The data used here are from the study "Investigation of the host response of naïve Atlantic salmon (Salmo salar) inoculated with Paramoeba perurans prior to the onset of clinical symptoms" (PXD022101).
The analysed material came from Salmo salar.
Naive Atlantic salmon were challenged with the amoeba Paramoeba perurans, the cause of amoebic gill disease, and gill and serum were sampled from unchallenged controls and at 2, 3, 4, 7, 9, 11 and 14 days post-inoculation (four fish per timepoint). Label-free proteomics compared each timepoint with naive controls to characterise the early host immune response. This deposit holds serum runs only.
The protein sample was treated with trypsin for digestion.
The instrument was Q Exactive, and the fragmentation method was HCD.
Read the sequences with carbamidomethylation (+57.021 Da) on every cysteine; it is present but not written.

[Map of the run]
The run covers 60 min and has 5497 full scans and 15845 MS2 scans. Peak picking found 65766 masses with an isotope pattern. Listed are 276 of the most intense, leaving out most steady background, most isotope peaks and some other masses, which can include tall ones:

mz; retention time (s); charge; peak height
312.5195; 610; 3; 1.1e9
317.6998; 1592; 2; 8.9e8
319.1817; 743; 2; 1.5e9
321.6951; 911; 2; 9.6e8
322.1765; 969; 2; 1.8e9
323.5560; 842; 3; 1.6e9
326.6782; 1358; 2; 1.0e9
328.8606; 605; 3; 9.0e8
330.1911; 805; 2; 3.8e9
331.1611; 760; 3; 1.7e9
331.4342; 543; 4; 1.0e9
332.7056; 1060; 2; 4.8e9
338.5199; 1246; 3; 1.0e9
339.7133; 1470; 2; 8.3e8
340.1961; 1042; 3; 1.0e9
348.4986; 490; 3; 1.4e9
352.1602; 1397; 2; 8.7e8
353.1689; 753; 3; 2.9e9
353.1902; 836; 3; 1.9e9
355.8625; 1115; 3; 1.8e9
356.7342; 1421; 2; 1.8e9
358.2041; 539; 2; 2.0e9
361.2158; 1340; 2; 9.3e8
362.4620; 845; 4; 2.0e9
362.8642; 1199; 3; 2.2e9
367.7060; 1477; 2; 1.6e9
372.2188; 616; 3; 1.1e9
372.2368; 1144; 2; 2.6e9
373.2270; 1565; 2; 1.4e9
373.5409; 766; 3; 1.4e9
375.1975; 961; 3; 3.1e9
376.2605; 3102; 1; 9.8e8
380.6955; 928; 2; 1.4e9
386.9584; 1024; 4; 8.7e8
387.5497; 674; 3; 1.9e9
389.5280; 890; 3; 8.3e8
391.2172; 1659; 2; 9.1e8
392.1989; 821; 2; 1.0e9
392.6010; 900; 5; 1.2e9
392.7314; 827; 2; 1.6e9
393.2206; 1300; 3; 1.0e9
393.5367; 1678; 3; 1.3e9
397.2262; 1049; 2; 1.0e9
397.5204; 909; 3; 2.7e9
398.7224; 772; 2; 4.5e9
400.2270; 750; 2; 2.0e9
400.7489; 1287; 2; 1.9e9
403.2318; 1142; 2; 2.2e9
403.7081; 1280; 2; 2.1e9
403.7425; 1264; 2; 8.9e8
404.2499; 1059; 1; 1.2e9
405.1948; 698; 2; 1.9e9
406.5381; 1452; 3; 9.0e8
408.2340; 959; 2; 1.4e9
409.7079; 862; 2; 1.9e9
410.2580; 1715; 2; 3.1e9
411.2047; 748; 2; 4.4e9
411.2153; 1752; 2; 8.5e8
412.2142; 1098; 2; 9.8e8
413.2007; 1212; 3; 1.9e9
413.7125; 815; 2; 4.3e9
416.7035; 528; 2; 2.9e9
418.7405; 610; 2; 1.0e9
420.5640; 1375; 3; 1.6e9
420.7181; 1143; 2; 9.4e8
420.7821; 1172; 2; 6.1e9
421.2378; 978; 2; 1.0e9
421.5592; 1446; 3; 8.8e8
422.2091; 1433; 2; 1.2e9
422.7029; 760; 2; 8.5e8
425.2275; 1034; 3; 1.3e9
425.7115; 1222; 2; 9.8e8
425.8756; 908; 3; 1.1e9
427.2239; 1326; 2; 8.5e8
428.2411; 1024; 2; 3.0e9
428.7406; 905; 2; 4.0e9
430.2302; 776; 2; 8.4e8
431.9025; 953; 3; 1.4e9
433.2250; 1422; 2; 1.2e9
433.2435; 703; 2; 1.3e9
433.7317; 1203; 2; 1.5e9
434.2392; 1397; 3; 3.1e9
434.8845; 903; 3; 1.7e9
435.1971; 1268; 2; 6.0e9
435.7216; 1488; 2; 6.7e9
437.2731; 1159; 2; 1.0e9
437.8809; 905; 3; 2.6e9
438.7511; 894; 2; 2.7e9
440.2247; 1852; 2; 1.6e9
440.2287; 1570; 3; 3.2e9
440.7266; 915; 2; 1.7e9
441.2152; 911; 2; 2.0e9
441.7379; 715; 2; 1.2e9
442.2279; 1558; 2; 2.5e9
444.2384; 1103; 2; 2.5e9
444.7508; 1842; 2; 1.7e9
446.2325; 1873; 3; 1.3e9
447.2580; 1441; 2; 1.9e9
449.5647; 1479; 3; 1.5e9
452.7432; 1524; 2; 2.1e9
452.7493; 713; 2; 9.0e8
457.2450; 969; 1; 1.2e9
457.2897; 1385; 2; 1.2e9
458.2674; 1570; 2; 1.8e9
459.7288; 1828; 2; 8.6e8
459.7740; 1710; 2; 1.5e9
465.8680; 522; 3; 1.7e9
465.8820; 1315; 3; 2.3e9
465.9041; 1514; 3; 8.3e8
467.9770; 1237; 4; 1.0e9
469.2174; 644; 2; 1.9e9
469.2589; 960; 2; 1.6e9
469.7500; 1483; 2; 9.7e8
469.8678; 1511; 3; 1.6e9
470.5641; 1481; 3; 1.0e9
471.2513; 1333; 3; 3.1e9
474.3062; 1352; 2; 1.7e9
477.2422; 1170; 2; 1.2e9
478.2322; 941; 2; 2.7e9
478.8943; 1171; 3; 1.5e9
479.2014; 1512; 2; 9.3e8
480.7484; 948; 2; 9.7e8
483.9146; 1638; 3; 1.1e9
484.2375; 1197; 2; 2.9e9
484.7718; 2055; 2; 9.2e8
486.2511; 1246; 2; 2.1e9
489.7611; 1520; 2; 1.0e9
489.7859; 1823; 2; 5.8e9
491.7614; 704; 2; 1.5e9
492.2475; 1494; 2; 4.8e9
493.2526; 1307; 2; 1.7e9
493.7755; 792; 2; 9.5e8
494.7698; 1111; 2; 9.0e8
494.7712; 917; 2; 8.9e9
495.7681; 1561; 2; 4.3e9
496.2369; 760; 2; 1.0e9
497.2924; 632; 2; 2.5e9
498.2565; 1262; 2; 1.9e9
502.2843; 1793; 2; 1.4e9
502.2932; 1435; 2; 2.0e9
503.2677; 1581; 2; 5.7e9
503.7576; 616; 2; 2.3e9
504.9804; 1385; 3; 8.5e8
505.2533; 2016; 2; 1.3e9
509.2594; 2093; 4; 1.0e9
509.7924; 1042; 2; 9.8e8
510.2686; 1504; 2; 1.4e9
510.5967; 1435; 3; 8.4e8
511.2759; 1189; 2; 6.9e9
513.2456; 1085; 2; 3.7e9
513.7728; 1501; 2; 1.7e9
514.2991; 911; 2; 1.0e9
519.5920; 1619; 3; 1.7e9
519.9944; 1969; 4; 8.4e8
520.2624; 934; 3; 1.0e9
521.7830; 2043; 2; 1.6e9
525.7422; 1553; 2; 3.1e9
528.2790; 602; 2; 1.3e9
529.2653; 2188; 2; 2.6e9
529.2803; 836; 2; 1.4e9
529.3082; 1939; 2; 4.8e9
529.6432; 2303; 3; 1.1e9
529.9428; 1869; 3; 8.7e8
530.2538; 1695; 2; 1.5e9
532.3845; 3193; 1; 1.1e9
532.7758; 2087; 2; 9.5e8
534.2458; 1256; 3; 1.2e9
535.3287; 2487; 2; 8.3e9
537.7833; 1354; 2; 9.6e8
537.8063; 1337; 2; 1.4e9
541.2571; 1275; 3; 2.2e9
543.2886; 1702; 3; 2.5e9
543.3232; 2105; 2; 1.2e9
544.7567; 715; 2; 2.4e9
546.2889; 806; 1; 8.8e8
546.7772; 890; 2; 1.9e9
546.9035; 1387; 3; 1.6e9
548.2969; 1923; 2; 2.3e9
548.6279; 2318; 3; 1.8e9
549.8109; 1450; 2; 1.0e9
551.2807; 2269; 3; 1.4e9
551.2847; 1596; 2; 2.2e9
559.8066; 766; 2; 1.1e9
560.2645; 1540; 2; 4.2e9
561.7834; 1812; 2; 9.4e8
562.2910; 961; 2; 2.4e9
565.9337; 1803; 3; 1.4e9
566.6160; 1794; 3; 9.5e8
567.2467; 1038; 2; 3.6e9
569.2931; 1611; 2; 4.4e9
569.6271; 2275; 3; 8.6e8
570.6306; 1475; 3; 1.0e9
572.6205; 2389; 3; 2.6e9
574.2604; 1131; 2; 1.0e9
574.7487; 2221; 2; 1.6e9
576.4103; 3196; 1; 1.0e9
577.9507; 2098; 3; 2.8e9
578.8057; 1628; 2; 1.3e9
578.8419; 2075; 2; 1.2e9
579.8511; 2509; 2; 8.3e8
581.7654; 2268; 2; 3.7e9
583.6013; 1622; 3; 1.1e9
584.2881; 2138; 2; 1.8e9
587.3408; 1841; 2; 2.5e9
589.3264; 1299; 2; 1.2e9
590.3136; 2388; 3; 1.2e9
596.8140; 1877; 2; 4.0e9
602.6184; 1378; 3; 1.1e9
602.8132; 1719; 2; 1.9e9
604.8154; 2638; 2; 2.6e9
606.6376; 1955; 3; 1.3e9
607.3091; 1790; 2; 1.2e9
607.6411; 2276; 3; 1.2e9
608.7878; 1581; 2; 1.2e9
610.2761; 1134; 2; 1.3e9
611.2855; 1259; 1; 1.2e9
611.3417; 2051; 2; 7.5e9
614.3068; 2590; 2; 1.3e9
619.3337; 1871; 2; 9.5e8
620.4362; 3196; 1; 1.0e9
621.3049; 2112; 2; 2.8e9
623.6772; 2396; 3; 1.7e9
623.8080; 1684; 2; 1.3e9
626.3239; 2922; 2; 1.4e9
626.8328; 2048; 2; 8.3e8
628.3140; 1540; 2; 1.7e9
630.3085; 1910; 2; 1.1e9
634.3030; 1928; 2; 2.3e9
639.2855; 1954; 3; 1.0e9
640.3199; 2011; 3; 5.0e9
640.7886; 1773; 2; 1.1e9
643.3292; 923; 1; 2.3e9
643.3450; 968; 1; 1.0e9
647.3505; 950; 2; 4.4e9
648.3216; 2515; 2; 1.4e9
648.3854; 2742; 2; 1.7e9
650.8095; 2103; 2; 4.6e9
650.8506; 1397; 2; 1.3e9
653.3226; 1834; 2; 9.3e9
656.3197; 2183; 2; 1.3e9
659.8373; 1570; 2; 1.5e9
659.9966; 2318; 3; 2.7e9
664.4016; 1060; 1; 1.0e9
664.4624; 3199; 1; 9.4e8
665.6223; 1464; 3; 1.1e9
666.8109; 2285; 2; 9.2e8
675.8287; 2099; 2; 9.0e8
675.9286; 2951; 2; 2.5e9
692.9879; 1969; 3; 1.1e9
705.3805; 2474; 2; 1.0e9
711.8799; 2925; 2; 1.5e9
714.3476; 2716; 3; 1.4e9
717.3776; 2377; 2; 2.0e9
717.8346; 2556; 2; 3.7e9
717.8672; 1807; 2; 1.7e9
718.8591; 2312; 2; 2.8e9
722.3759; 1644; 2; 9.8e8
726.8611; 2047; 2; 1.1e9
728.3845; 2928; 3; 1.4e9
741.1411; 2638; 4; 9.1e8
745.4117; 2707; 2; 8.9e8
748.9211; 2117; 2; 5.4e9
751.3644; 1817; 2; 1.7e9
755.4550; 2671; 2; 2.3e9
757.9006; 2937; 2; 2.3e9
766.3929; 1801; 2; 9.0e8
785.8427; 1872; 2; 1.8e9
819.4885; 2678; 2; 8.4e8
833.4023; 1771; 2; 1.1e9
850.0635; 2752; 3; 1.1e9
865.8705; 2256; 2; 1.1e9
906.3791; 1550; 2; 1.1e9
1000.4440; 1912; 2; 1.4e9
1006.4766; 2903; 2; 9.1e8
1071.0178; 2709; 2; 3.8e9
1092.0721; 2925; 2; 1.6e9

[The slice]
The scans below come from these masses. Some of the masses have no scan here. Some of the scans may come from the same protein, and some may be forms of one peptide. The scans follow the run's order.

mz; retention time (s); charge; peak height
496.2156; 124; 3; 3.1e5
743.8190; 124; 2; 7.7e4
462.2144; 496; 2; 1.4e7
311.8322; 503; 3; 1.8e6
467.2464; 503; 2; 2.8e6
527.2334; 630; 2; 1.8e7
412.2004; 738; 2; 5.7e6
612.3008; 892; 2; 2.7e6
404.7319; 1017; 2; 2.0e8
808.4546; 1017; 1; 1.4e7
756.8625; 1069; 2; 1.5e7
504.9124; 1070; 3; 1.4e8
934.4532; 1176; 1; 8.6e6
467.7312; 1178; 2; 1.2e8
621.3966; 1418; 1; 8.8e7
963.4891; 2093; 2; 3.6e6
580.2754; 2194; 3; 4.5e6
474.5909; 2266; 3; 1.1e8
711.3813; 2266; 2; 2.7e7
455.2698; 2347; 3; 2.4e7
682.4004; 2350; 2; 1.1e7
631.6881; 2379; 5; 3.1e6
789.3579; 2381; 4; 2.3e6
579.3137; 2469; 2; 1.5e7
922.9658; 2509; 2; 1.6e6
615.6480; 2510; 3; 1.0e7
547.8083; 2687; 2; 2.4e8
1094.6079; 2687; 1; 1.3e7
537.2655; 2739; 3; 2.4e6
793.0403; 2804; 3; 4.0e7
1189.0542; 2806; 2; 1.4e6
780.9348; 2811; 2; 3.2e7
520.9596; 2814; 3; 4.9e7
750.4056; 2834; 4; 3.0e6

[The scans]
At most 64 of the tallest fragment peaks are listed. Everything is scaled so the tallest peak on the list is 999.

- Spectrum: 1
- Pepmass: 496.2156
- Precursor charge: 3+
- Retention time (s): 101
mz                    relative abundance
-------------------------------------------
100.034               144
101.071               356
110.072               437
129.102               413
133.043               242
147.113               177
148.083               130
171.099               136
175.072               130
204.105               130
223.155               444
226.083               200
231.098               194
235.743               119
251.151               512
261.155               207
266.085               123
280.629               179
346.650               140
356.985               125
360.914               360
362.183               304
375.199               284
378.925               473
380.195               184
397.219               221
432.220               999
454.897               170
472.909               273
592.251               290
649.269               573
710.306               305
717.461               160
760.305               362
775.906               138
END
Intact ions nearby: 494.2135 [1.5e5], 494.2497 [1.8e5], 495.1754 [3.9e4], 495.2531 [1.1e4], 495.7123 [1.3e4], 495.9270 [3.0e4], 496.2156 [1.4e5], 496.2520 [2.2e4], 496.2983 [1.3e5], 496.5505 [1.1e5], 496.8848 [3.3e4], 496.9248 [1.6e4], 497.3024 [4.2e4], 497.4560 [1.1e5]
Candidate: HIEQSDQGCGGGGGK
How sure: 99%
Close rivals: none found
Matched peaks:
  101.071 imm. Q
  110.072 imm. H
  129.102 y1-H2O
  133.043 imm. C(cam)
  147.113 y1
  223.155 a2
  251.151 b2
  261.155 y3
  346.650 b6-H2O(2+)
  362.183 b3-H2O
  375.199 y5
  380.195 b3
  432.220 y6
  592.251 y7
  649.269 y8
  710.306 b6
  760.305 y9-NH3

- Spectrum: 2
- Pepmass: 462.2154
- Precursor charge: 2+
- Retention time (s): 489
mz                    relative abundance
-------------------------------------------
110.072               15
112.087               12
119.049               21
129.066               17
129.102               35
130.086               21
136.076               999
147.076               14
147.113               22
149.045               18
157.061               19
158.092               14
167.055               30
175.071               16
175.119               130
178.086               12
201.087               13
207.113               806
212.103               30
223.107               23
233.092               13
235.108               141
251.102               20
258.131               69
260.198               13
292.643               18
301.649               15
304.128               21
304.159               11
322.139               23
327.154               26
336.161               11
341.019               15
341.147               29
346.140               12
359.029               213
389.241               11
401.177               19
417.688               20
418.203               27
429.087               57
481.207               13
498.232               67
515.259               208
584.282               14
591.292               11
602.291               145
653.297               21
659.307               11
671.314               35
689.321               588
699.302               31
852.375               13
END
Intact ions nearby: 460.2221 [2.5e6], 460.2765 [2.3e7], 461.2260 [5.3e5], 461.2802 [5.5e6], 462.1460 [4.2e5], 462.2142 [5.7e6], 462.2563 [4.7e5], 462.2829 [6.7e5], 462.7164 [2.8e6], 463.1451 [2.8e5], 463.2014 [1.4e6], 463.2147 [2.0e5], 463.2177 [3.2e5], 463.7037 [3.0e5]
Candidate: AYSSPNER
How sure: 99%
Close rivals: none found
Matched peaks:
  112.087 imm. R-NH3
  136.076 imm. Y
  147.076 int(SS-CO)
  157.061 int(SS-H2O)
  158.092 y1-NH3
  175.071 int(SS)
  175.119 y1
  207.113 a2
  212.103 int(PN)
  223.107 int(YS-CO)
  233.092 int(YS-H2O)
  235.108 b2
  251.102 int(YS)
  258.131 y4(2+)
  292.643 y5-H2O(2+)
  301.649 y5(2+)
  304.128 b3-H2O
  304.159 y2
  322.139 b3
  336.161 y6-H2O(2+)
  341.147 int(PNE)
  401.177 y3-NH3
  417.688 y7-H2O(2+)
  418.203 y3
  498.232 y4-NH3
  515.259 y4
  584.282 y5-H2O
  602.291 y5
  671.314 y6-H2O
  689.321 y6
  852.375 y7

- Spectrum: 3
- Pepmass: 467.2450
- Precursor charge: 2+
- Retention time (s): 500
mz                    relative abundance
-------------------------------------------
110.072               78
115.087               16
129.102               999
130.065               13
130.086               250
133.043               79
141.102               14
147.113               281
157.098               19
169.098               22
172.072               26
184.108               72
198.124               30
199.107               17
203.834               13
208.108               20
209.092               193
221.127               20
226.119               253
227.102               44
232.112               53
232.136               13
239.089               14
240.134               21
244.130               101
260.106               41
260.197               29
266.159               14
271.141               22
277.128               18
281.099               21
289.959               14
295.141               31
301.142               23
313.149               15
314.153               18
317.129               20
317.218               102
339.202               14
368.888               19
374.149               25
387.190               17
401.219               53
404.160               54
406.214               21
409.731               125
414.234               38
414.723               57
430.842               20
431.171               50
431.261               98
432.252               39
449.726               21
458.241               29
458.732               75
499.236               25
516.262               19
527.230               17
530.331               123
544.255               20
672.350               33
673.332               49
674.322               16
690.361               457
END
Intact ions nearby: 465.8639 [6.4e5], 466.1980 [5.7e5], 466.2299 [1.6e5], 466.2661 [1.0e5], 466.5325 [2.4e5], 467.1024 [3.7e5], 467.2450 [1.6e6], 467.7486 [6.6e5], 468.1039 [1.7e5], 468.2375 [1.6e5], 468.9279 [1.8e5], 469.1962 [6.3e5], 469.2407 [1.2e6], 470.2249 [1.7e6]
Candidate: DKCVNGLK
How sure: 99%
Close rivals: none found
Matched peaks:
  129.102 y1-H2O
  130.086 y1-NH3
  133.043 imm. C(cam)
  147.113 y1
  172.072 int(NG)
  226.119 b2-H2O
  227.102 b2-NH3
  232.112 int(CV-CO)
  244.130 b2
  260.106 int(CV)
  260.197 y2
  271.141 int(VNG)
  317.218 y3
  374.149 int(CVN)
  401.219 y7-NH3(2+)
  404.160 b3
  409.731 y7(2+)
  414.234 y4-NH3
  431.171 int(CVNG)
  431.261 y4
  458.241 precursor-H2O(2+)
  458.732 precursor-NH3(2+)
  530.331 y5
  673.332 y6-NH3
  690.361 y6

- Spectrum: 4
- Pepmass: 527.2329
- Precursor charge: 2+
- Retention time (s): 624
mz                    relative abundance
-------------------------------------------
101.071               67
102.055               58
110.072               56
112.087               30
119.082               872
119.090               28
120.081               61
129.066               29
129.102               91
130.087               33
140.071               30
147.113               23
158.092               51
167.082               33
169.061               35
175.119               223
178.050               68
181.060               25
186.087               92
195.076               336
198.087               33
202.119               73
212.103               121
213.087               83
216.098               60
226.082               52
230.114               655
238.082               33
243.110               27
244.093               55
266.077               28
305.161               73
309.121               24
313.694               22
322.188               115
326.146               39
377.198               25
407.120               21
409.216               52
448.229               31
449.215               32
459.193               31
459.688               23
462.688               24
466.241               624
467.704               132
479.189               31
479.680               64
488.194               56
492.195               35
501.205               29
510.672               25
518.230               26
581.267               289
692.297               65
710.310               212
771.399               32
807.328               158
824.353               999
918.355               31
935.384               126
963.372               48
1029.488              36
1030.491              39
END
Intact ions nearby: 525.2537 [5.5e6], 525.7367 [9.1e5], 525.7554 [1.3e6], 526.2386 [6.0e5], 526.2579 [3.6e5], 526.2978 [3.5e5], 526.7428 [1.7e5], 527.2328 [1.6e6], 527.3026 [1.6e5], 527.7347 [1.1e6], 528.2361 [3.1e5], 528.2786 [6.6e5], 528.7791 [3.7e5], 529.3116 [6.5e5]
Candidate: TQNEDGSFR
How sure: 99%
Close rivals: none found
Matched peaks:
  101.071 imm. Q
  102.055 imm. E
  112.087 imm. R-NH3
  120.081 imm. F
  158.092 y1-NH3
  175.119 y1
  202.119 a2
  212.103 b2-H2O
  213.087 b2-NH3
  216.098 int(NE-CO)
  226.082 int(NE-H2O)
  230.114 b2
  243.110 int(QN)
  244.093 int(NE)
  305.161 y2-NH3
  322.188 y2
  326.146 b3-H2O
  409.216 y3
  448.229 y4-H2O
  449.215 y4-NH3
  466.241 y4
  467.704 y8-H2O(2+)
  518.230 precursor-H2O(2+)
  581.267 y5
  692.297 y6-H2O
  710.310 y6
  807.328 y7-NH3
  824.353 y7
  935.384 y8-NH3

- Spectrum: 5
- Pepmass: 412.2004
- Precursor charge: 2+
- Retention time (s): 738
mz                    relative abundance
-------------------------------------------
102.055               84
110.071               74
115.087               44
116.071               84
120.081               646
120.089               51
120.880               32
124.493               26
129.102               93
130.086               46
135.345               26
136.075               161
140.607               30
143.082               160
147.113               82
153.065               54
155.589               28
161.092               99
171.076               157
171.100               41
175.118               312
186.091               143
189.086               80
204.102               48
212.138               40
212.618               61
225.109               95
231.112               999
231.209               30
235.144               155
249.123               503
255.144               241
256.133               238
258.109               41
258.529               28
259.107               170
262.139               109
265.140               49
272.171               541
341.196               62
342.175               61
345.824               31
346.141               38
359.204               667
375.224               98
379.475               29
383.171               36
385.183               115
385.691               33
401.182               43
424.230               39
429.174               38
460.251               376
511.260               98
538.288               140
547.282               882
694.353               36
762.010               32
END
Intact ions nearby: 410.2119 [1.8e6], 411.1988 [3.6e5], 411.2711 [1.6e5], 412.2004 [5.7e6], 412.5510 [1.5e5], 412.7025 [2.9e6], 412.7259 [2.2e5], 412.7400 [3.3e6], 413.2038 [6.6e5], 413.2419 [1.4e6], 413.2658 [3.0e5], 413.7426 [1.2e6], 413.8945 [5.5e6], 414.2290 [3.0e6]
Candidate: EFSTSPR
How sure: 99%
Close rivals: none found
Matched peaks:
  102.055 a1
  120.081 imm. F
  161.092 int(ST-CO)
  171.076 int(ST-H2O)
  175.118 y1
  189.086 int(ST)
  249.123 a2
  255.144 y2-NH3
  259.107 b2-H2O
  265.140 y5-H2O(2+)
  272.171 y2
  341.196 y3-H2O
  342.175 y3-NH3
  346.141 b3-H2O
  359.204 y3
  460.251 y4
  547.282 y5
  694.353 y6

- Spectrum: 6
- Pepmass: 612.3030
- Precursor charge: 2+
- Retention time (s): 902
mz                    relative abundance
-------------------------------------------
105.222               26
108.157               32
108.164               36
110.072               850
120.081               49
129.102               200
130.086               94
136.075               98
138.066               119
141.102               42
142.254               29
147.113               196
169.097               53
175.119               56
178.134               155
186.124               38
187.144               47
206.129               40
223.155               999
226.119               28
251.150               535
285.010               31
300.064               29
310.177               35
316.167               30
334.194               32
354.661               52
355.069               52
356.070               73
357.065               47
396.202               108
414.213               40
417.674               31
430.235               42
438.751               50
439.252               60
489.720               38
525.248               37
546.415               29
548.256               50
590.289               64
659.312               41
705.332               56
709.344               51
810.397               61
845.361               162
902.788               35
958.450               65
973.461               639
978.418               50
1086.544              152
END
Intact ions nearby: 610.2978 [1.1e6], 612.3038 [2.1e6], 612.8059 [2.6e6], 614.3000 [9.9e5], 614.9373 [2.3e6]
Candidate: HIYTPEQSVK with a sodium ion in place of a proton (+21.982 Da) (unlocalised)
How sure: 90%
Close rivals: none found
Matched peaks:
  110.072 imm. H
  129.102 y1-H2O
  130.086 y1-NH3
  136.075 imm. Y
  147.113 y1
  223.155 a2
  251.150 b2
  396.202 b3-H2O
  414.213 b3
  489.720 b8(2+)
  709.344 y6
  810.397 y7
  973.461 y8
  1086.544 y9

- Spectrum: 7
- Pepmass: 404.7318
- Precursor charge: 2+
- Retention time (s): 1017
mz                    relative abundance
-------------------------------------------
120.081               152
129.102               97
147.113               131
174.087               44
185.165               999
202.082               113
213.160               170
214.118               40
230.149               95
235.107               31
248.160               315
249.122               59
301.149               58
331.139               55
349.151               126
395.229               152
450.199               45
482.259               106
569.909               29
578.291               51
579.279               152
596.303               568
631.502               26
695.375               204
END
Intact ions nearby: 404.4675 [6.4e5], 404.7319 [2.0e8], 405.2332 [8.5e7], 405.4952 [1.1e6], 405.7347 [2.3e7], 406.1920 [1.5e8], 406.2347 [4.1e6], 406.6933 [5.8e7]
Candidate: LVNSFTK
How sure: 99%
Close rivals: none found
Matched peaks:
  120.081 imm. F
  129.102 y1-H2O
  147.113 y1
  174.087 int(NS-CO)
  185.165 a2
  202.082 int(NS)
  213.160 b2
  214.118 int(VN)
  230.149 y2-H2O
  235.107 int(SF)
  248.160 y2
  249.122 int(FT)
  301.149 int(VNS)
  331.139 int(NSF-H2O)
  349.151 int(NSF)
  395.229 y3
  450.199 int(NSFT)
  482.259 y4
  578.291 y5-H2O
  579.279 y5-NH3
  596.303 y5
  695.375 y6

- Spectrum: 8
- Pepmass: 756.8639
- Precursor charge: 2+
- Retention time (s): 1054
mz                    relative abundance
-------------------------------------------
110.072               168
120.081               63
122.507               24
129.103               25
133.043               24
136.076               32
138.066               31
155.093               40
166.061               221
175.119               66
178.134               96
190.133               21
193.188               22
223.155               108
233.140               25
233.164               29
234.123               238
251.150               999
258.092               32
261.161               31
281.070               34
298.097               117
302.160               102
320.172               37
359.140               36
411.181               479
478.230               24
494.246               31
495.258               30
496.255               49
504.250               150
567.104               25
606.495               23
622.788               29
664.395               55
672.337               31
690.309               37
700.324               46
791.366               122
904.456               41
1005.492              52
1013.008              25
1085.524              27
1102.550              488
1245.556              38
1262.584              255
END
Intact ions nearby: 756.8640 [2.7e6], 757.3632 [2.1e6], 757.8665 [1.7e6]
Candidate: LHCPTLTADNSQR
How sure: 99%
Close rivals: none found
Matched peaks:
  110.072 imm. H
  133.043 imm. C(cam)
  175.119 y1
  223.155 a2
  233.140 b2-H2O
  251.150 b2
  258.092 int(CP)
  298.097 int(HC)
  359.140 int(CPT)
  411.181 b3
  494.246 y9-H2O(2+)
  504.250 y4
  622.788 y11-H2O(2+)
  690.309 y6
  700.324 y12(2+)
  791.366 y7
  904.456 y8
  1005.492 y9
  1085.524 y10-NH3
  1102.550 y10
  1245.556 y11-NH3
  1262.584 y11

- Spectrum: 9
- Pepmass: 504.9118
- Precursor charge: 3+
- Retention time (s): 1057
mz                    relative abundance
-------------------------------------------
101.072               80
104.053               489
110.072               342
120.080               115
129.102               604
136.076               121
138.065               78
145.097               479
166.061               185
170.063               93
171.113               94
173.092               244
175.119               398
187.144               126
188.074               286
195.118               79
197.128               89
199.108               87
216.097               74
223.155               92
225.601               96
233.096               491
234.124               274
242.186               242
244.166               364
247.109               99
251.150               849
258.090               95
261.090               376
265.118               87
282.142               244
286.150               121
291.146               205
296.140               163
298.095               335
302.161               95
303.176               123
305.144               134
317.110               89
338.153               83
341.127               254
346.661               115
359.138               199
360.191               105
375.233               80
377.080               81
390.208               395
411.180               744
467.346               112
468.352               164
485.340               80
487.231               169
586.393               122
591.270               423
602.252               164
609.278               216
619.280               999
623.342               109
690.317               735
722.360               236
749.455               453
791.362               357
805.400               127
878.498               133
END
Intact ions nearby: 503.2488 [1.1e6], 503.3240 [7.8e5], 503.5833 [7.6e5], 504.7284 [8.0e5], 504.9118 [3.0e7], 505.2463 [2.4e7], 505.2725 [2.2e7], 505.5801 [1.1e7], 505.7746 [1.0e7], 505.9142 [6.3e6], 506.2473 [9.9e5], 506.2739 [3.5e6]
The same neutral mass as scan 8, at another charge and at about the same time. Shared peaks include that scan's b2, b3, y1, y6 and y7.
Candidate: LHCPTLTADNSQR
How sure: 99%
Close rivals: none found
Matched peaks:
  101.072 imm. Q
  110.072 imm. H
  145.097 int(TA-CO)
  171.113 int(PT-CO)
  173.092 int(TA)
  175.119 y1
  199.108 int(PT)
  216.097 int(SQ)
  223.155 a2
  251.150 b2
  258.090 int(CP)
  286.150 y2-NH3
  296.140 b5-H2O(2+)
  298.095 int(HC)
  303.176 y2
  305.144 b5(2+)
  317.110 int(DNS)
  341.127 int(CPT-H2O)
  359.138 int(CPT)
  390.208 y3
  411.180 b3
  487.231 y4-NH3
  591.270 b5-H2O
  602.252 y5-NH3
  609.278 b5
  619.280 y5
  690.317 y6
  722.360 b6
  791.362 y7
  805.400 b7-H2O

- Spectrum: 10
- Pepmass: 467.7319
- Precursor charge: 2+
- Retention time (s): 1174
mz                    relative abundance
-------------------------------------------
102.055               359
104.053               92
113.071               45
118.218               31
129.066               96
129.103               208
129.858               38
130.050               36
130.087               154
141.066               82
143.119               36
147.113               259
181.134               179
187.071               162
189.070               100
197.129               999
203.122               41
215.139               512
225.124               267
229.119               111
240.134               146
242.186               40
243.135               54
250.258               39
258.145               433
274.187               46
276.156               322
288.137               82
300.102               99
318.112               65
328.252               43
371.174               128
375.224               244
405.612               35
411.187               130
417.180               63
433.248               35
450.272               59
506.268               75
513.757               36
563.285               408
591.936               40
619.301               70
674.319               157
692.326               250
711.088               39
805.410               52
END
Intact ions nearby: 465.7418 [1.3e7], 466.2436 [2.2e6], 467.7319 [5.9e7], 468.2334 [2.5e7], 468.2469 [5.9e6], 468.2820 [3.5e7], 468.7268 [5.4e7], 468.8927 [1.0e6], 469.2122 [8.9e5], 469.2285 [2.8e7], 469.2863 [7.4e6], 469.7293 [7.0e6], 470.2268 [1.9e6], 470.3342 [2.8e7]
Candidate: ELEGMVEK
How sure: 99%
Close rivals: none found
Matched peaks:
  102.055 a1
  104.053 imm. M
  129.103 y1-H2O
  130.087 y1-NH3
  147.113 y1
  187.071 int(EG)
  189.070 int(GM)
  215.139 a2
  225.124 b2-H2O
  229.119 int(VE)
  243.135 b2
  258.145 y2-H2O
  276.156 y2
  288.137 int(GMV)
  300.102 int(EGM-H2O)
  318.112 int(EGM)
  375.224 y3
  411.187 b4-H2O
  417.180 int(EGMV)
  506.268 y4
  563.285 y5
  674.319 y6-H2O
  692.326 y6
  805.410 y7

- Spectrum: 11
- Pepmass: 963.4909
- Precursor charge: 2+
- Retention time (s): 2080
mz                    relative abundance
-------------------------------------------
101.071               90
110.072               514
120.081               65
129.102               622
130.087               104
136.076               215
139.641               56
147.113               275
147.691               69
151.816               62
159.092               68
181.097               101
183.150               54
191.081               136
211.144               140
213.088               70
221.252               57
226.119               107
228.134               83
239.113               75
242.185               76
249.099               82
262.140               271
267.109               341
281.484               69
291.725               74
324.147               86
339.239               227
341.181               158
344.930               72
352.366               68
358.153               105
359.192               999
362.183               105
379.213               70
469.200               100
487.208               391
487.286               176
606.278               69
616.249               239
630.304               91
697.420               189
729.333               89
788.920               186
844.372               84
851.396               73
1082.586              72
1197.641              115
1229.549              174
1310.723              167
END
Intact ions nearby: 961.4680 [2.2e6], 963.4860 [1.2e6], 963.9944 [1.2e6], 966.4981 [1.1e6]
Candidate: YWHEIDASLNPLKPDK
How sure: 99%
Close rivals: none found
Matched peaks:
  110.072 imm. H
  129.102 y1-H2O
  130.087 y1-NH3
  136.076 imm. Y
  147.113 y1
  159.092 imm. W
  183.150 int(PL-CO)
  211.144 int(PL)
  213.088 int(PD)
  228.134 int(LN)
  239.113 int(HE-CO)
  242.185 int(LK)
  249.099 int(HE-H2O)
  262.140 y2
  267.109 int(HE)
  324.147 int(WH)
  339.239 int(PLK)
  341.181 y3-H2O
  359.192 y3
  469.200 b3-H2O
  487.208 b3
  487.286 y4
  606.278 b10-H2O(2+)
  616.249 b4
  697.420 y6
  729.333 b5
  788.920 y14(2+)
  844.372 b6
  1197.641 y11
  1229.549 b10
  1310.723 y12

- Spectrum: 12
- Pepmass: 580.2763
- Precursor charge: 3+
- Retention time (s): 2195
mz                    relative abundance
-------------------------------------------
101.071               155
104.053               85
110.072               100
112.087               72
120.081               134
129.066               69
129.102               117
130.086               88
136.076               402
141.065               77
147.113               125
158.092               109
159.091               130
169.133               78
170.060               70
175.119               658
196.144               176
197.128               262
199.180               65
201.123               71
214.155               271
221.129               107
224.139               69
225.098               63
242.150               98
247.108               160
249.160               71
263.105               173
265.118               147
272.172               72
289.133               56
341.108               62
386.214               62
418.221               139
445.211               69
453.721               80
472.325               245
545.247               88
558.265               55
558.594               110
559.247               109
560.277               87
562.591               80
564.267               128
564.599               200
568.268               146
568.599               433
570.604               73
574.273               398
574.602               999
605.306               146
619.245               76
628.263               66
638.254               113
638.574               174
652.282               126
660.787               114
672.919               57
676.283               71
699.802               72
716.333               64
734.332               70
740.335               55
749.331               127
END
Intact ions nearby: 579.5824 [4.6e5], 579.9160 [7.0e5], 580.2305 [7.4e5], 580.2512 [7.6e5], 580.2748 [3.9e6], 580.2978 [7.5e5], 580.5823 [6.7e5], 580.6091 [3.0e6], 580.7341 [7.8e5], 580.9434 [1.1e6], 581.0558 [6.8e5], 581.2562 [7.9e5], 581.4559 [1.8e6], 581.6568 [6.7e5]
Candidate: none found

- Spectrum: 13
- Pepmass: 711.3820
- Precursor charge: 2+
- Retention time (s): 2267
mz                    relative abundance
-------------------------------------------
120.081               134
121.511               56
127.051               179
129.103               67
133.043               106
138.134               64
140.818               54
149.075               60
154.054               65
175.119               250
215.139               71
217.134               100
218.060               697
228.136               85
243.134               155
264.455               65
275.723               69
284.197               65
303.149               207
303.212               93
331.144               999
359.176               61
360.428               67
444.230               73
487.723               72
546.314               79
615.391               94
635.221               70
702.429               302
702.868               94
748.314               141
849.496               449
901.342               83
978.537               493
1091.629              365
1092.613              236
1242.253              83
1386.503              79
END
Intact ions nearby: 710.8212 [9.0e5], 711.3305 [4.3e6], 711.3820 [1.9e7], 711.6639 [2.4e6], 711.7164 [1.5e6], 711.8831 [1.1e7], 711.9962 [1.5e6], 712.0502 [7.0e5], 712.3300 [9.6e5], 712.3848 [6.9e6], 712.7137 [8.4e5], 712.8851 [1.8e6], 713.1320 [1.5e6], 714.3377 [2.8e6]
Candidate: CGLLEFSQALKR
How sure: 99%
Close rivals: none found
Matched peaks:
  120.081 imm. F
  133.043 a1
  175.119 y1
  215.139 int(LE-CO)
  218.060 b2
  243.134 int(LE)
  284.197 int(GLL)
  303.149 a3
  303.212 y2
  331.144 b3
  444.230 b4
  546.314 y9(2+)
  615.391 y5
  702.429 y6
  702.868 precursor-NH3(2+)
  849.496 y7
  978.537 y8
  1091.629 y9

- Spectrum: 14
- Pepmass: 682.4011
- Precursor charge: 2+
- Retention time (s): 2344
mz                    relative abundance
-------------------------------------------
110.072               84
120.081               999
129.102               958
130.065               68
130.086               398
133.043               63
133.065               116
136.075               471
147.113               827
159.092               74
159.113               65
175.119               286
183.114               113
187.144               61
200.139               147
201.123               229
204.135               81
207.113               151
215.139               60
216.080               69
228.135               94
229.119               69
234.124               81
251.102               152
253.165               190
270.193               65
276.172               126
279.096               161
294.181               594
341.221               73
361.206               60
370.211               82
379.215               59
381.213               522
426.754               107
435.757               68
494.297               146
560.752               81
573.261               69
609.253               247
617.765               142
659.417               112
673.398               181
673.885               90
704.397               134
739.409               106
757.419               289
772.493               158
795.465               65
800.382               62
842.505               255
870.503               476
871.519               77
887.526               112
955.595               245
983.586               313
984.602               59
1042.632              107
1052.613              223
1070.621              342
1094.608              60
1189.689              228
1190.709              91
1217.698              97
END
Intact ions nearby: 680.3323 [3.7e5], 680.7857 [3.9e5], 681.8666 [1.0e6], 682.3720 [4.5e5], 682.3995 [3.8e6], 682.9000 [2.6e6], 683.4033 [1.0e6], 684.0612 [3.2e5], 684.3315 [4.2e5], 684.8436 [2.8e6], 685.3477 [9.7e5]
Candidate: IREGITSILSFK
How sure: 99%
Close rivals: none found
Matched peaks:
  120.081 imm. F
  129.102 y1-H2O
  130.086 y1-NH3
  147.113 y1
  183.114 int(SI-H2O)
  187.144 int(IT-CO)
  201.123 int(SI)
  215.139 int(IT)
  253.165 b2-NH3
  270.193 b2
  276.172 y2-H2O
  294.181 y2
  370.211 b7-H2O(2+)
  379.215 b7(2+)
  381.213 y3
  426.754 b8-H2O(2+)
  435.757 b8(2+)
  494.297 y4
  673.398 precursor-H2O(2+)
  673.885 precursor-NH3(2+)
  739.409 b7-H2O
  757.419 b7
  795.465 y7
  842.505 a8
  870.503 b8
  955.595 a9
  983.586 b9
  1042.632 a10
  1052.613 b10-H2O
  1070.621 b10
  1094.608 y10
  1189.689 a11
  1217.698 b11

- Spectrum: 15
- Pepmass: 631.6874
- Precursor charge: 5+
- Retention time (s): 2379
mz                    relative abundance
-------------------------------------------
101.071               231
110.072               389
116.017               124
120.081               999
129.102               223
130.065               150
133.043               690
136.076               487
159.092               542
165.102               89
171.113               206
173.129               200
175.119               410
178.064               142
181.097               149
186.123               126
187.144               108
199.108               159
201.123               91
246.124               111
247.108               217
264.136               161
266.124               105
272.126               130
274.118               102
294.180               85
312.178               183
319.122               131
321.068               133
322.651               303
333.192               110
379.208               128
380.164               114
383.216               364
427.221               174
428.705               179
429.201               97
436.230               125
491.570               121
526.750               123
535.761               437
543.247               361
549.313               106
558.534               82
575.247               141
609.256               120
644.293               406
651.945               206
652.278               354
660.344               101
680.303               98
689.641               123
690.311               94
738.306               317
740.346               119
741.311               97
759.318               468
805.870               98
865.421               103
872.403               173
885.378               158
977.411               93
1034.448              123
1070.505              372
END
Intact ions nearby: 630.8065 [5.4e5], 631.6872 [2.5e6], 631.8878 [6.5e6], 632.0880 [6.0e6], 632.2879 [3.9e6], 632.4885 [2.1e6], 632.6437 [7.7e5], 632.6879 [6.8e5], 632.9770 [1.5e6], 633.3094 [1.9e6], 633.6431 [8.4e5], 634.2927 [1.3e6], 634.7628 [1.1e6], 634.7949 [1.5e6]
Candidate: QYGKDYFCCWQGLHQIPTLDTCAHR
How sure: 90%
Close rivals: none found
Matched peaks:
  101.071 a1
  110.072 imm. H
  120.081 imm. F
  133.043 imm. C(cam)
  136.076 imm. Y
  159.092 imm. W
  171.113 int(GL)
  175.119 y1
  181.097 int(PT-H2O)
  186.123 int(GK)
  199.108 int(PT)
  264.136 a2
  266.124 int(HQ)
  272.126 y4(2+)
  274.118 b2-H2O
  312.178 y2
  321.068 int(CC)
  322.651 y5(2+)
  379.208 int(LHQ)
  380.164 y6(2+)
  383.216 y3
  427.221 int(PTLD)
  436.230 int(QGLH)
  526.750 y9-H2O(2+)
  535.761 y9(2+)
  543.247 y4
  575.247 b5-NH3
  644.293 y5
  738.306 b6-NH3
  741.311 y6-H2O
  759.318 y6
  865.421 y15-NH3(2+)
  872.403 y7
  885.378 b7-NH3
  977.411 b15-H2O(2+)
  1034.448 b16-NH3(2+)
  1070.505 y9

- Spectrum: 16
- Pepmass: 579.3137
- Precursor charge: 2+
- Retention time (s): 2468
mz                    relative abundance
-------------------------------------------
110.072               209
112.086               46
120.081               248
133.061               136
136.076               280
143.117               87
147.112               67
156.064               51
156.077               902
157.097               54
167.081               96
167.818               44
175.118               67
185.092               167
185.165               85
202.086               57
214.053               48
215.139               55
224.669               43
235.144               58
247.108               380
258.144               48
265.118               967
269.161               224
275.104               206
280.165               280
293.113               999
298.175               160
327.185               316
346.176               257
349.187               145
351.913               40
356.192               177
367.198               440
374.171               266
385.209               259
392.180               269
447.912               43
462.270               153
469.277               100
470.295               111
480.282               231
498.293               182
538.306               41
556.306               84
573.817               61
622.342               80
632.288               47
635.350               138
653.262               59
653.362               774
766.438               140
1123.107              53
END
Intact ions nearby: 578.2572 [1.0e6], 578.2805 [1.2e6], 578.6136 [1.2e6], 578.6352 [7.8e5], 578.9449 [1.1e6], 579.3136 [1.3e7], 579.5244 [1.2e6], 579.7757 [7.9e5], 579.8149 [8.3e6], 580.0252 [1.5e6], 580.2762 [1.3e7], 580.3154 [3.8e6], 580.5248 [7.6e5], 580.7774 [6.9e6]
Candidate: EYVLPSLSIH
How sure: 99%
Close rivals: none found
Matched peaks:
  110.072 imm. H
  136.076 imm. Y
  156.077 y1
  157.097 int(PS-CO)
  167.081 int(PS-H2O)
  185.092 int(PS)
  265.118 a2
  269.161 y2
  275.104 b2-H2O
  280.165 int(LPS-H2O)
  293.113 b2
  298.175 int(LPS)
  327.185 y6(2+)
  356.192 y3
  374.171 b3-H2O
  385.209 int(PSLS)
  392.180 b3
  469.277 y4
  498.293 int(PSLSI)
  556.306 y5
  635.350 y6-H2O
  653.362 y6
  766.438 y7

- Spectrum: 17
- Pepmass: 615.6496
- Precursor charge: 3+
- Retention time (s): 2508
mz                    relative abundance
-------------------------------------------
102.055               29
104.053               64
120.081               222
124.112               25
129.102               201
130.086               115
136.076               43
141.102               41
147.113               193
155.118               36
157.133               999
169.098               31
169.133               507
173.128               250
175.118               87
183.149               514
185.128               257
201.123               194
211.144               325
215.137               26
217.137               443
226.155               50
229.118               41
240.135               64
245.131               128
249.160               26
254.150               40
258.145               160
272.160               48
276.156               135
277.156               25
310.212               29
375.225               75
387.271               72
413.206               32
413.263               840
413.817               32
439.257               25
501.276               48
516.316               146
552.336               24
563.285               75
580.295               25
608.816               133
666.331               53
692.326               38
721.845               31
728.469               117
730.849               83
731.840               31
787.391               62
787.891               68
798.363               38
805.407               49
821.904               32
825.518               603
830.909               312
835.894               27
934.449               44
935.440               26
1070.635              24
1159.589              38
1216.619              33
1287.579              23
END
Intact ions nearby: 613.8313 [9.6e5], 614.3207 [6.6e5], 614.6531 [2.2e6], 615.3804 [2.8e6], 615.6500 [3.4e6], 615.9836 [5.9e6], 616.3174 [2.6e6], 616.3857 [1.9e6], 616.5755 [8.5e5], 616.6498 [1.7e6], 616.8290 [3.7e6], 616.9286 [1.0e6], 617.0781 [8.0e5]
Against scan 10, the neutral mass is about 910.48 Da heavier. Shared peaks include scan 10's y1, y2, y3, y5, y6 and y7.
Candidate: ALSLEDGPKELEGMVEK
How sure: 99%
Close rivals: none found
Matched peaks:
  102.055 imm. E
  104.053 imm. M
  129.102 y1-H2O
  130.086 y1-NH3
  147.113 y1
  157.133 a2
  185.128 b2
  254.150 b3-H2O
  258.145 y2-H2O
  272.160 b3
  276.156 y2
  375.225 y3
  563.285 y5
  580.295 y10(2+)
  608.816 y11(2+)
  666.331 y12(2+)
  692.326 y6
  721.845 y13-H2O(2+)
  730.849 y13(2+)
  787.391 y14(2+)
  787.891 y14(2+)+i
  805.407 y7
  821.904 y15-H2O(2+)
  830.909 y15(2+)
  934.449 y8
  1159.589 y10
  1216.619 y11

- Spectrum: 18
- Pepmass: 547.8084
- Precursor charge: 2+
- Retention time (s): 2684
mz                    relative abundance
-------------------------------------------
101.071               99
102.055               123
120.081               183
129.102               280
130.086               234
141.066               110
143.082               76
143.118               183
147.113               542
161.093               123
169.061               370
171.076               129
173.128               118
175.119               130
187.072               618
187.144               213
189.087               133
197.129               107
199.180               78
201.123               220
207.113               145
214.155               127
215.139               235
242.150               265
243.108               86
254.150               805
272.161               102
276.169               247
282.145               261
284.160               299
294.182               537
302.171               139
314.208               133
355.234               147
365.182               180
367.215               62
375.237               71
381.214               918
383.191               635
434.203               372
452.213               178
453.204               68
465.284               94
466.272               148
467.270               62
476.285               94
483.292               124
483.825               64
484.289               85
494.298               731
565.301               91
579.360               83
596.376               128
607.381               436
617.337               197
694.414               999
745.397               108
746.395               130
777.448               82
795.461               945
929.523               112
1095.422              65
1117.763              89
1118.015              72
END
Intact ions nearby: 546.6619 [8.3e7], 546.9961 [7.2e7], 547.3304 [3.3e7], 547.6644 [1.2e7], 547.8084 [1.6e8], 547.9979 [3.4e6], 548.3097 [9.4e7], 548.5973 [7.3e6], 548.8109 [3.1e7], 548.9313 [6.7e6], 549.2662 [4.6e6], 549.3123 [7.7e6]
Relative to scan 14, the neutral mass is about 269.19 Da lighter. The peaks in common include scan 14's y1, y2, y3, y4 and y7.
Candidate: EGITSILSFK
How sure: 99%
Close rivals: none found
Matched peaks:
  102.055 a1
  120.081 imm. F
  129.102 y1-H2O
  130.086 y1-NH3
  147.113 y1
  161.093 int(TS-CO)
  169.061 b2-H2O
  171.076 int(TS-H2O)
  173.128 int(SI-CO)
  187.072 b2
  187.144 int(IT-CO)
  189.087 int(TS)
  197.129 int(IT-H2O)
  201.123 int(SI)
  215.139 int(IT)
  272.161 a3
  282.145 b3-H2O
  284.160 int(ITS-H2O)
  294.182 y2
  302.171 int(ITS)
  314.208 int(SIL)
  381.214 y3
  383.191 b4-H2O
  476.285 y4-H2O
  483.292 y9(2+)
  494.298 y4
  607.381 y5
  694.414 y6
  777.448 y7-H2O
  795.461 y7
Probably mixed in: QILQIIALQNQVTR, charge 3, m/z 546.66; its peaks: y1 175.119, b2 242.150, y2 276.169, b3 355.234, y3 375.237, b5 596.376, y5 617.337, y6 745.397, y8 929.523

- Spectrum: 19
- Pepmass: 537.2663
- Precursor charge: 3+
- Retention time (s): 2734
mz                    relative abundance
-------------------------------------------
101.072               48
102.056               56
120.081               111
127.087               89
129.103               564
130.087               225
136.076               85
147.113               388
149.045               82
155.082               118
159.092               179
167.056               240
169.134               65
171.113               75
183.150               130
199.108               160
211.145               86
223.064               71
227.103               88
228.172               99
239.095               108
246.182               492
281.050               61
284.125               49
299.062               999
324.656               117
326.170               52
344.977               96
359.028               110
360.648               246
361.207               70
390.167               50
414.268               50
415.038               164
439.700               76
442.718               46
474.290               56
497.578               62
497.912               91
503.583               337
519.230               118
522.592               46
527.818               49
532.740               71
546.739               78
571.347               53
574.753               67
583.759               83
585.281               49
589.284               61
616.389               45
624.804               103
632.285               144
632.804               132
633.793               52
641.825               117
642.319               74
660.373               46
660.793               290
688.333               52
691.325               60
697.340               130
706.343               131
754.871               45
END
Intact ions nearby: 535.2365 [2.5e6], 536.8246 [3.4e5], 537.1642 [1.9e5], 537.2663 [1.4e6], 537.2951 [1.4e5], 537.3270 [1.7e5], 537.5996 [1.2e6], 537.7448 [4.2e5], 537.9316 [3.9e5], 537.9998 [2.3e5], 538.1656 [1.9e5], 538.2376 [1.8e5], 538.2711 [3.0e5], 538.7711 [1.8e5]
Candidate: TPELVADSVWIDVK with a potassium ion in place of a proton (+37.956 Da) (unlocalised)
How sure: 90%
Close rivals: none found
Matched peaks:
  102.056 imm. E
  129.103 y1-H2O
  130.087 y1-NH3
  147.113 y1
  159.092 imm. W
  171.113 a2
  199.108 b2
  228.172 y2-H2O
  246.182 y2
  361.207 y3
  474.290 y4
  503.583 y13(3+)
  585.281 y10(2+)
  641.825 y11(2+)
  660.373 y5
  697.340 y12-H2O(2+)
  706.343 y12(2+)
  754.871 y13(2+)

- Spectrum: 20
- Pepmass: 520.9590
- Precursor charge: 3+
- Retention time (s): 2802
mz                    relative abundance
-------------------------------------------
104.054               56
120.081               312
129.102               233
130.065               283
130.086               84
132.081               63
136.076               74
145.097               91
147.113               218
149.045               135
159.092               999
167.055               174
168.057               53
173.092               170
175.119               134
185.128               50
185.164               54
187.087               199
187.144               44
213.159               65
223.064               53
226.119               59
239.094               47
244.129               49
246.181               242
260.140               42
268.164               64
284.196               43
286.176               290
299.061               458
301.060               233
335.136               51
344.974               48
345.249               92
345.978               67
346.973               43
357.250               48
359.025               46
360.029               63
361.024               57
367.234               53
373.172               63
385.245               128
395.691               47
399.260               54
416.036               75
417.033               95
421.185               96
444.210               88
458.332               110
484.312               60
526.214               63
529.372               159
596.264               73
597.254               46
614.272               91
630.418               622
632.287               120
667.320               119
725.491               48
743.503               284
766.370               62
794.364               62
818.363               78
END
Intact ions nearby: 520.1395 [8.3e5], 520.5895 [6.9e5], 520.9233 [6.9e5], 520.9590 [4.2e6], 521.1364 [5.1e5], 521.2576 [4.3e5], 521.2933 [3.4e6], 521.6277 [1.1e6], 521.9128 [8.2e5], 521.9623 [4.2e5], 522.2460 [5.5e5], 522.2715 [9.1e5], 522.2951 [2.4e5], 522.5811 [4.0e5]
Candidate: DKEASTWLTALVVK
How sure: 99%
Close rivals: none found
Matched peaks:
  129.102 y1-H2O
  130.086 y1-NH3
  145.097 int(TA-CO)
  147.113 y1
  159.092 imm. W
  173.092 int(TA)
  185.128 int(AL)
  185.164 int(LV-CO)
  187.087 b3(2+)
  213.159 int(LV)
  226.119 b2-H2O
  244.129 b2
  246.181 y2
  268.164 int(LTA-H2O)
  284.196 int(ALV)
  286.176 int(LTA)
  345.249 y3
  373.172 b3
  385.245 int(TALV)
  399.260 int(LTAL)
  444.210 b4
  458.332 y4
  529.372 y5
  614.272 b6-H2O
  630.418 y6
  632.287 b6
  725.491 y7-H2O
  743.503 y7
  818.363 b7

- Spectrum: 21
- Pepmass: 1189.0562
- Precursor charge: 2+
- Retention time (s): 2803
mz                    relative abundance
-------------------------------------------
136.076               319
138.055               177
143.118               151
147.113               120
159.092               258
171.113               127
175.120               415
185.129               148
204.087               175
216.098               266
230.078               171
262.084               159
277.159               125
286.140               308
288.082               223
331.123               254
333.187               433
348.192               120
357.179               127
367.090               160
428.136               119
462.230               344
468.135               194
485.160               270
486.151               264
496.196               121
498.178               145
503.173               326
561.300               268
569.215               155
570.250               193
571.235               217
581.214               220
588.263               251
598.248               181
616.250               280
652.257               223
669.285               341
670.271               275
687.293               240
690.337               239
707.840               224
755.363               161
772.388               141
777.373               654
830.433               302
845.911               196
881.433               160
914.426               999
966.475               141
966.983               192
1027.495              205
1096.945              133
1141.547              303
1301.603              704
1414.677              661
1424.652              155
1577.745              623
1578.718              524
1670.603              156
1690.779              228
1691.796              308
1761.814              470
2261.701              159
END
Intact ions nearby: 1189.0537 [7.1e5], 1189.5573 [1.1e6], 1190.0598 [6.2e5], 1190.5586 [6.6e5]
Candidate: TNDDGIALYICNLHSEVESAR
How sure: 99%
Close rivals: none found
Matched peaks:
  136.076 imm. Y
  143.118 int(GI-CO)
  171.113 int(GI)
  175.120 y1
  185.129 int(IA)
  216.098 b2
  230.078 int(ND)
  286.140 int(DGI)
  288.082 int(DDG)
  331.123 b3
  333.187 y3
  348.192 int(ALY)
  357.179 int(DGIA)
  428.136 b4-H2O
  462.230 y4
  485.160 b5-H2O
  486.151 b5-NH3
  503.173 b5
  561.300 y5
  588.263 a6
  598.248 b6-H2O
  616.250 b6
  669.285 b7-H2O
  670.271 b7-NH3
  687.293 b7
  690.337 y6
  707.840 y12(2+)
  777.373 y7
  845.911 y14(2+)
  881.433 y15(2+)
  914.426 y8
  966.475 y17(2+)
  966.983 y17(2+)+i
  1141.547 y10
  1301.603 y11
  1414.677 y12
  1577.745 y13

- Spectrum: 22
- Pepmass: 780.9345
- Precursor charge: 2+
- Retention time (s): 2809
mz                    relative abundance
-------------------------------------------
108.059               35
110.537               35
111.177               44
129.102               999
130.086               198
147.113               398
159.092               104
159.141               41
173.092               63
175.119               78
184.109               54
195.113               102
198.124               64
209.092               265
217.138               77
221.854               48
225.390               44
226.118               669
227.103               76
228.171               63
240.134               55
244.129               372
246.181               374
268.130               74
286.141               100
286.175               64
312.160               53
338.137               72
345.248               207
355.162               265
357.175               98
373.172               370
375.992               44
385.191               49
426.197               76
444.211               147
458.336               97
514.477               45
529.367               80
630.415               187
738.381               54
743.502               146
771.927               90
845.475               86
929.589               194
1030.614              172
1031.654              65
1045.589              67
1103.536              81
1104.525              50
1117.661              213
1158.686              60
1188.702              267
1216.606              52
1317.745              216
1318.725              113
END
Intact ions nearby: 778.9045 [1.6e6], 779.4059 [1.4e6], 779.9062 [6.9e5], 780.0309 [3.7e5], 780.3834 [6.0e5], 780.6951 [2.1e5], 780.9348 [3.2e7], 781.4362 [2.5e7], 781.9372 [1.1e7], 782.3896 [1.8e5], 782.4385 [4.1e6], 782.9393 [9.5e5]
Same neutral mass as scan 20, in a different charge state and at about the same time. Recurring here: that scan's b4, y1, y2, y3, y4, y5, y6 and y7.
Candidate: DKEASTWLTALVVK
How sure: 99%
Close rivals: none found
Matched peaks:
  129.102 y1-H2O
  130.086 y1-NH3
  147.113 y1
  159.092 imm. W
  173.092 int(TA)
  226.118 b2-H2O
  227.103 b2-NH3
  228.171 y2-H2O
  244.129 b2
  246.181 y2
  286.175 int(LTA)
  345.248 y3
  355.162 b3-H2O
  373.172 b3
  426.197 b4-H2O
  444.211 b4
  458.336 y4
  529.367 y5
  630.415 y6
  743.502 y7
  771.927 precursor-H2O(2+)
  929.589 y8
  1030.614 y9
  1103.536 b10
  1117.661 y10
  1188.702 y11
  1216.606 b11
  1317.745 y12

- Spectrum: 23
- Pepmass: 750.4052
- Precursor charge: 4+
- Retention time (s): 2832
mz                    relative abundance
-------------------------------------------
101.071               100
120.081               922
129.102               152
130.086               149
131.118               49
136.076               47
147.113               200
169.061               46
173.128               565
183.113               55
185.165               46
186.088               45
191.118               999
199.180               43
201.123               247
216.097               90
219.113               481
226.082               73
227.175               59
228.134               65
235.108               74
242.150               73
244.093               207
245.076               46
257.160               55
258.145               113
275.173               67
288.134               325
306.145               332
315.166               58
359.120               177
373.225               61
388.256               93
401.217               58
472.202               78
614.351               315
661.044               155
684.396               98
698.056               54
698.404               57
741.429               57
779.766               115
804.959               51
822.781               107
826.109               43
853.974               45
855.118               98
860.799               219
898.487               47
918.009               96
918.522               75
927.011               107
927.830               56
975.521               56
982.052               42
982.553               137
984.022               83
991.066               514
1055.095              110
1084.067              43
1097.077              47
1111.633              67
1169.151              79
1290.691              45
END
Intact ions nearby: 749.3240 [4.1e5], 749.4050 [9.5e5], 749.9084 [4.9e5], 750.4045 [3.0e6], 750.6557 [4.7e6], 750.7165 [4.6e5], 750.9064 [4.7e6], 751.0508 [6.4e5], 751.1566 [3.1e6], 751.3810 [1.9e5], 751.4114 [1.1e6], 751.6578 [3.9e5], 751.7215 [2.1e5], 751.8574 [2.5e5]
Candidate: AFSLNEDLQPALRPVTLTFRDPELQK
How sure: 99%
Close rivals: none found
Matched peaks:
  101.071 imm. Q
  120.081 imm. F
  129.102 y1-H2O
  130.086 y1-NH3
  147.113 y1
  173.128 int(SL-CO)
  183.113 int(SL-H2O)
  191.118 a2
  201.123 int(SL)
  216.097 int(NE-CO)
  219.113 b2
  226.082 int(NE-H2O)
  228.134 int(LN)
  235.108 int(FS)
  242.150 int(LQ)
  244.093 int(NE)
  245.076 int(ED)
  257.160 y2-H2O
  258.145 y2-NH3
  275.173 y2
  288.134 b3-H2O
  306.145 b3
  315.166 int(SLN)
  359.120 int(NED)
  388.256 y3
  401.217 b4-H2O
  472.202 int(LNED)
  614.351 y5
  661.044 y17(3+)
  741.429 y19(3+)
  779.766 y20(3+)
  822.781 y21(3+)
  860.799 y22(3+)
  898.487 y23(3+)
  975.521 b18-NH3(2+)
  982.052 y17-H2O(2+)
  982.553 y17-NH3(2+)
  991.066 y17(2+)
  1055.095 y18(2+)
  1111.633 y19(2+)
  1169.151 y20(2+)
  1290.691 y22(2+)

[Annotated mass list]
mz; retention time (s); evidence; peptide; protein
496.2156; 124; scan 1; HIEQSDQGCGGGGGK; Complement C5 isoform X1 (A0A1S3PRG9)
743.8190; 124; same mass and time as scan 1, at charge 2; HIEQSDQGCGGGGGK; Complement C5 isoform X1 (A0A1S3PRG9)
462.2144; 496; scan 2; AYSSPNER; Complement C5 isoform X1 (A0A1S3PRG9)
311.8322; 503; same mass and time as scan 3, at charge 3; DKCVNGLK; Complement C5 isoform X1 (A0A1S3PRG9)
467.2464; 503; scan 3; DKCVNGLK; Complement C5 isoform X1 (A0A1S3PRG9)
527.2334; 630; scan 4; TQNEDGSFR; Complement C5 isoform X1 (A0A1S3PRG9)
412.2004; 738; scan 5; EFSTSPR; Complement C5 isoform X1 (A0A1S3PRG9)
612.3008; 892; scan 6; HIYTPEQSVK plus a sodium ion in place of a proton (+21.982 Da), site not determined; Complement C5 isoform X1 (A0A1S3PRG9)
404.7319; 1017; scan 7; LVNSFTK; Complement C5 isoform X1 (A0A1S3PRG9)
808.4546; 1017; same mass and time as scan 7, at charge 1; LVNSFTK; Complement C5 isoform X1 (A0A1S3PRG9)
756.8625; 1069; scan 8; LHCPTLTADNSQR; Complement C5 isoform X1 (A0A1S3PRG9)
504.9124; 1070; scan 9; LHCPTLTADNSQR; Complement C5 isoform X1 (A0A1S3PRG9)
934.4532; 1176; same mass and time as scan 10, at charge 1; ELEGMVEK; Complement C5 isoform X1 (A0A1S3PRG9)
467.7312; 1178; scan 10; ELEGMVEK; Complement C5 isoform X1 (A0A1S3PRG9)
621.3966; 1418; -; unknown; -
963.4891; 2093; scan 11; YWHEIDASLNPLKPDK; Complement C5 isoform X1 (A0A1S3PRG9)
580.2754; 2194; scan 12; unknown; -
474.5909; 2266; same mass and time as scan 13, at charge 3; CGLLEFSQALKR; Complement C5 isoform X1 (A0A1S3PRG9)
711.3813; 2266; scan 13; CGLLEFSQALKR; Complement C5 isoform X1 (A0A1S3PRG9)
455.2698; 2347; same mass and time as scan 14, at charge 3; IREGITSILSFK; Complement C5 isoform X1 (A0A1S3PRG9)
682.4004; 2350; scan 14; IREGITSILSFK; Complement C5 isoform X1 (A0A1S3PRG9)
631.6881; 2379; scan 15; QYGKDYFCCWQGLHQIPTLDTCAHR; Complement C5 isoform X1 (A0A1S3PRG9)
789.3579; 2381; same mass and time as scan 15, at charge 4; QYGKDYFCCWQGLHQIPTLDTCAHR; Complement C5 isoform X1 (A0A1S3PRG9)
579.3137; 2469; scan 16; EYVLPSLSIH; Complement C5 isoform X1 (A0A1S3PRG9)
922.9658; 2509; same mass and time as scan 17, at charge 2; ALSLEDGPKELEGMVEK; Complement C5 isoform X1 (A0A1S3PRG9)
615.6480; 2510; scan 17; ALSLEDGPKELEGMVEK; Complement C5 isoform X1 (A0A1S3PRG9)
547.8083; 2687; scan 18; EGITSILSFK; Complement C5 isoform X1 (A0A1S3PRG9)
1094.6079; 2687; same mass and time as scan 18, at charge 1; EGITSILSFK; Complement C5 isoform X1 (A0A1S3PRG9)
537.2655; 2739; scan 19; TPELVADSVWIDVK with a potassium ion in place of a proton (+37.956 Da); the site is not settled; Complement C5 isoform X1 (A0A1S3PRG9)
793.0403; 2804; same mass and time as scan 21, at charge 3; TNDDGIALYICNLHSEVESAR; Complement C5 isoform X1 (A0A1S3PRG9)
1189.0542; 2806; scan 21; TNDDGIALYICNLHSEVESAR; Complement C5 isoform X1 (A0A1S3PRG9)
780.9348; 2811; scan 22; DKEASTWLTALVVK; Complement C5 isoform X1 (A0A1S3PRG9)
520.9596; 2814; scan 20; DKEASTWLTALVVK; Complement C5 isoform X1 (A0A1S3PRG9)
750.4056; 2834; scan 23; AFSLNEDLQPALRPVTLTFRDPELQK; Complement C5 isoform X1 (A0A1S3PRG9)

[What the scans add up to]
- Scans 1, 2, 3, 4, 5, 6, 7, 8, 9, 10, 11, 13, 14, 15, 16, 17, 18, 19, 20, 21, 22 and 23: 20 peptides of Complement C5 isoform X1 (c5, A0A1S3PRG9). These scans cover residues 132-141, 144-169, 221-230, 303-319, 388-394, 403-436, 460-467, 555-576, 630-644, 694-718, 1064-1075, 1087-1100, 1127-1142, 1174-1185 and 1242-1257 of its 1692 residues.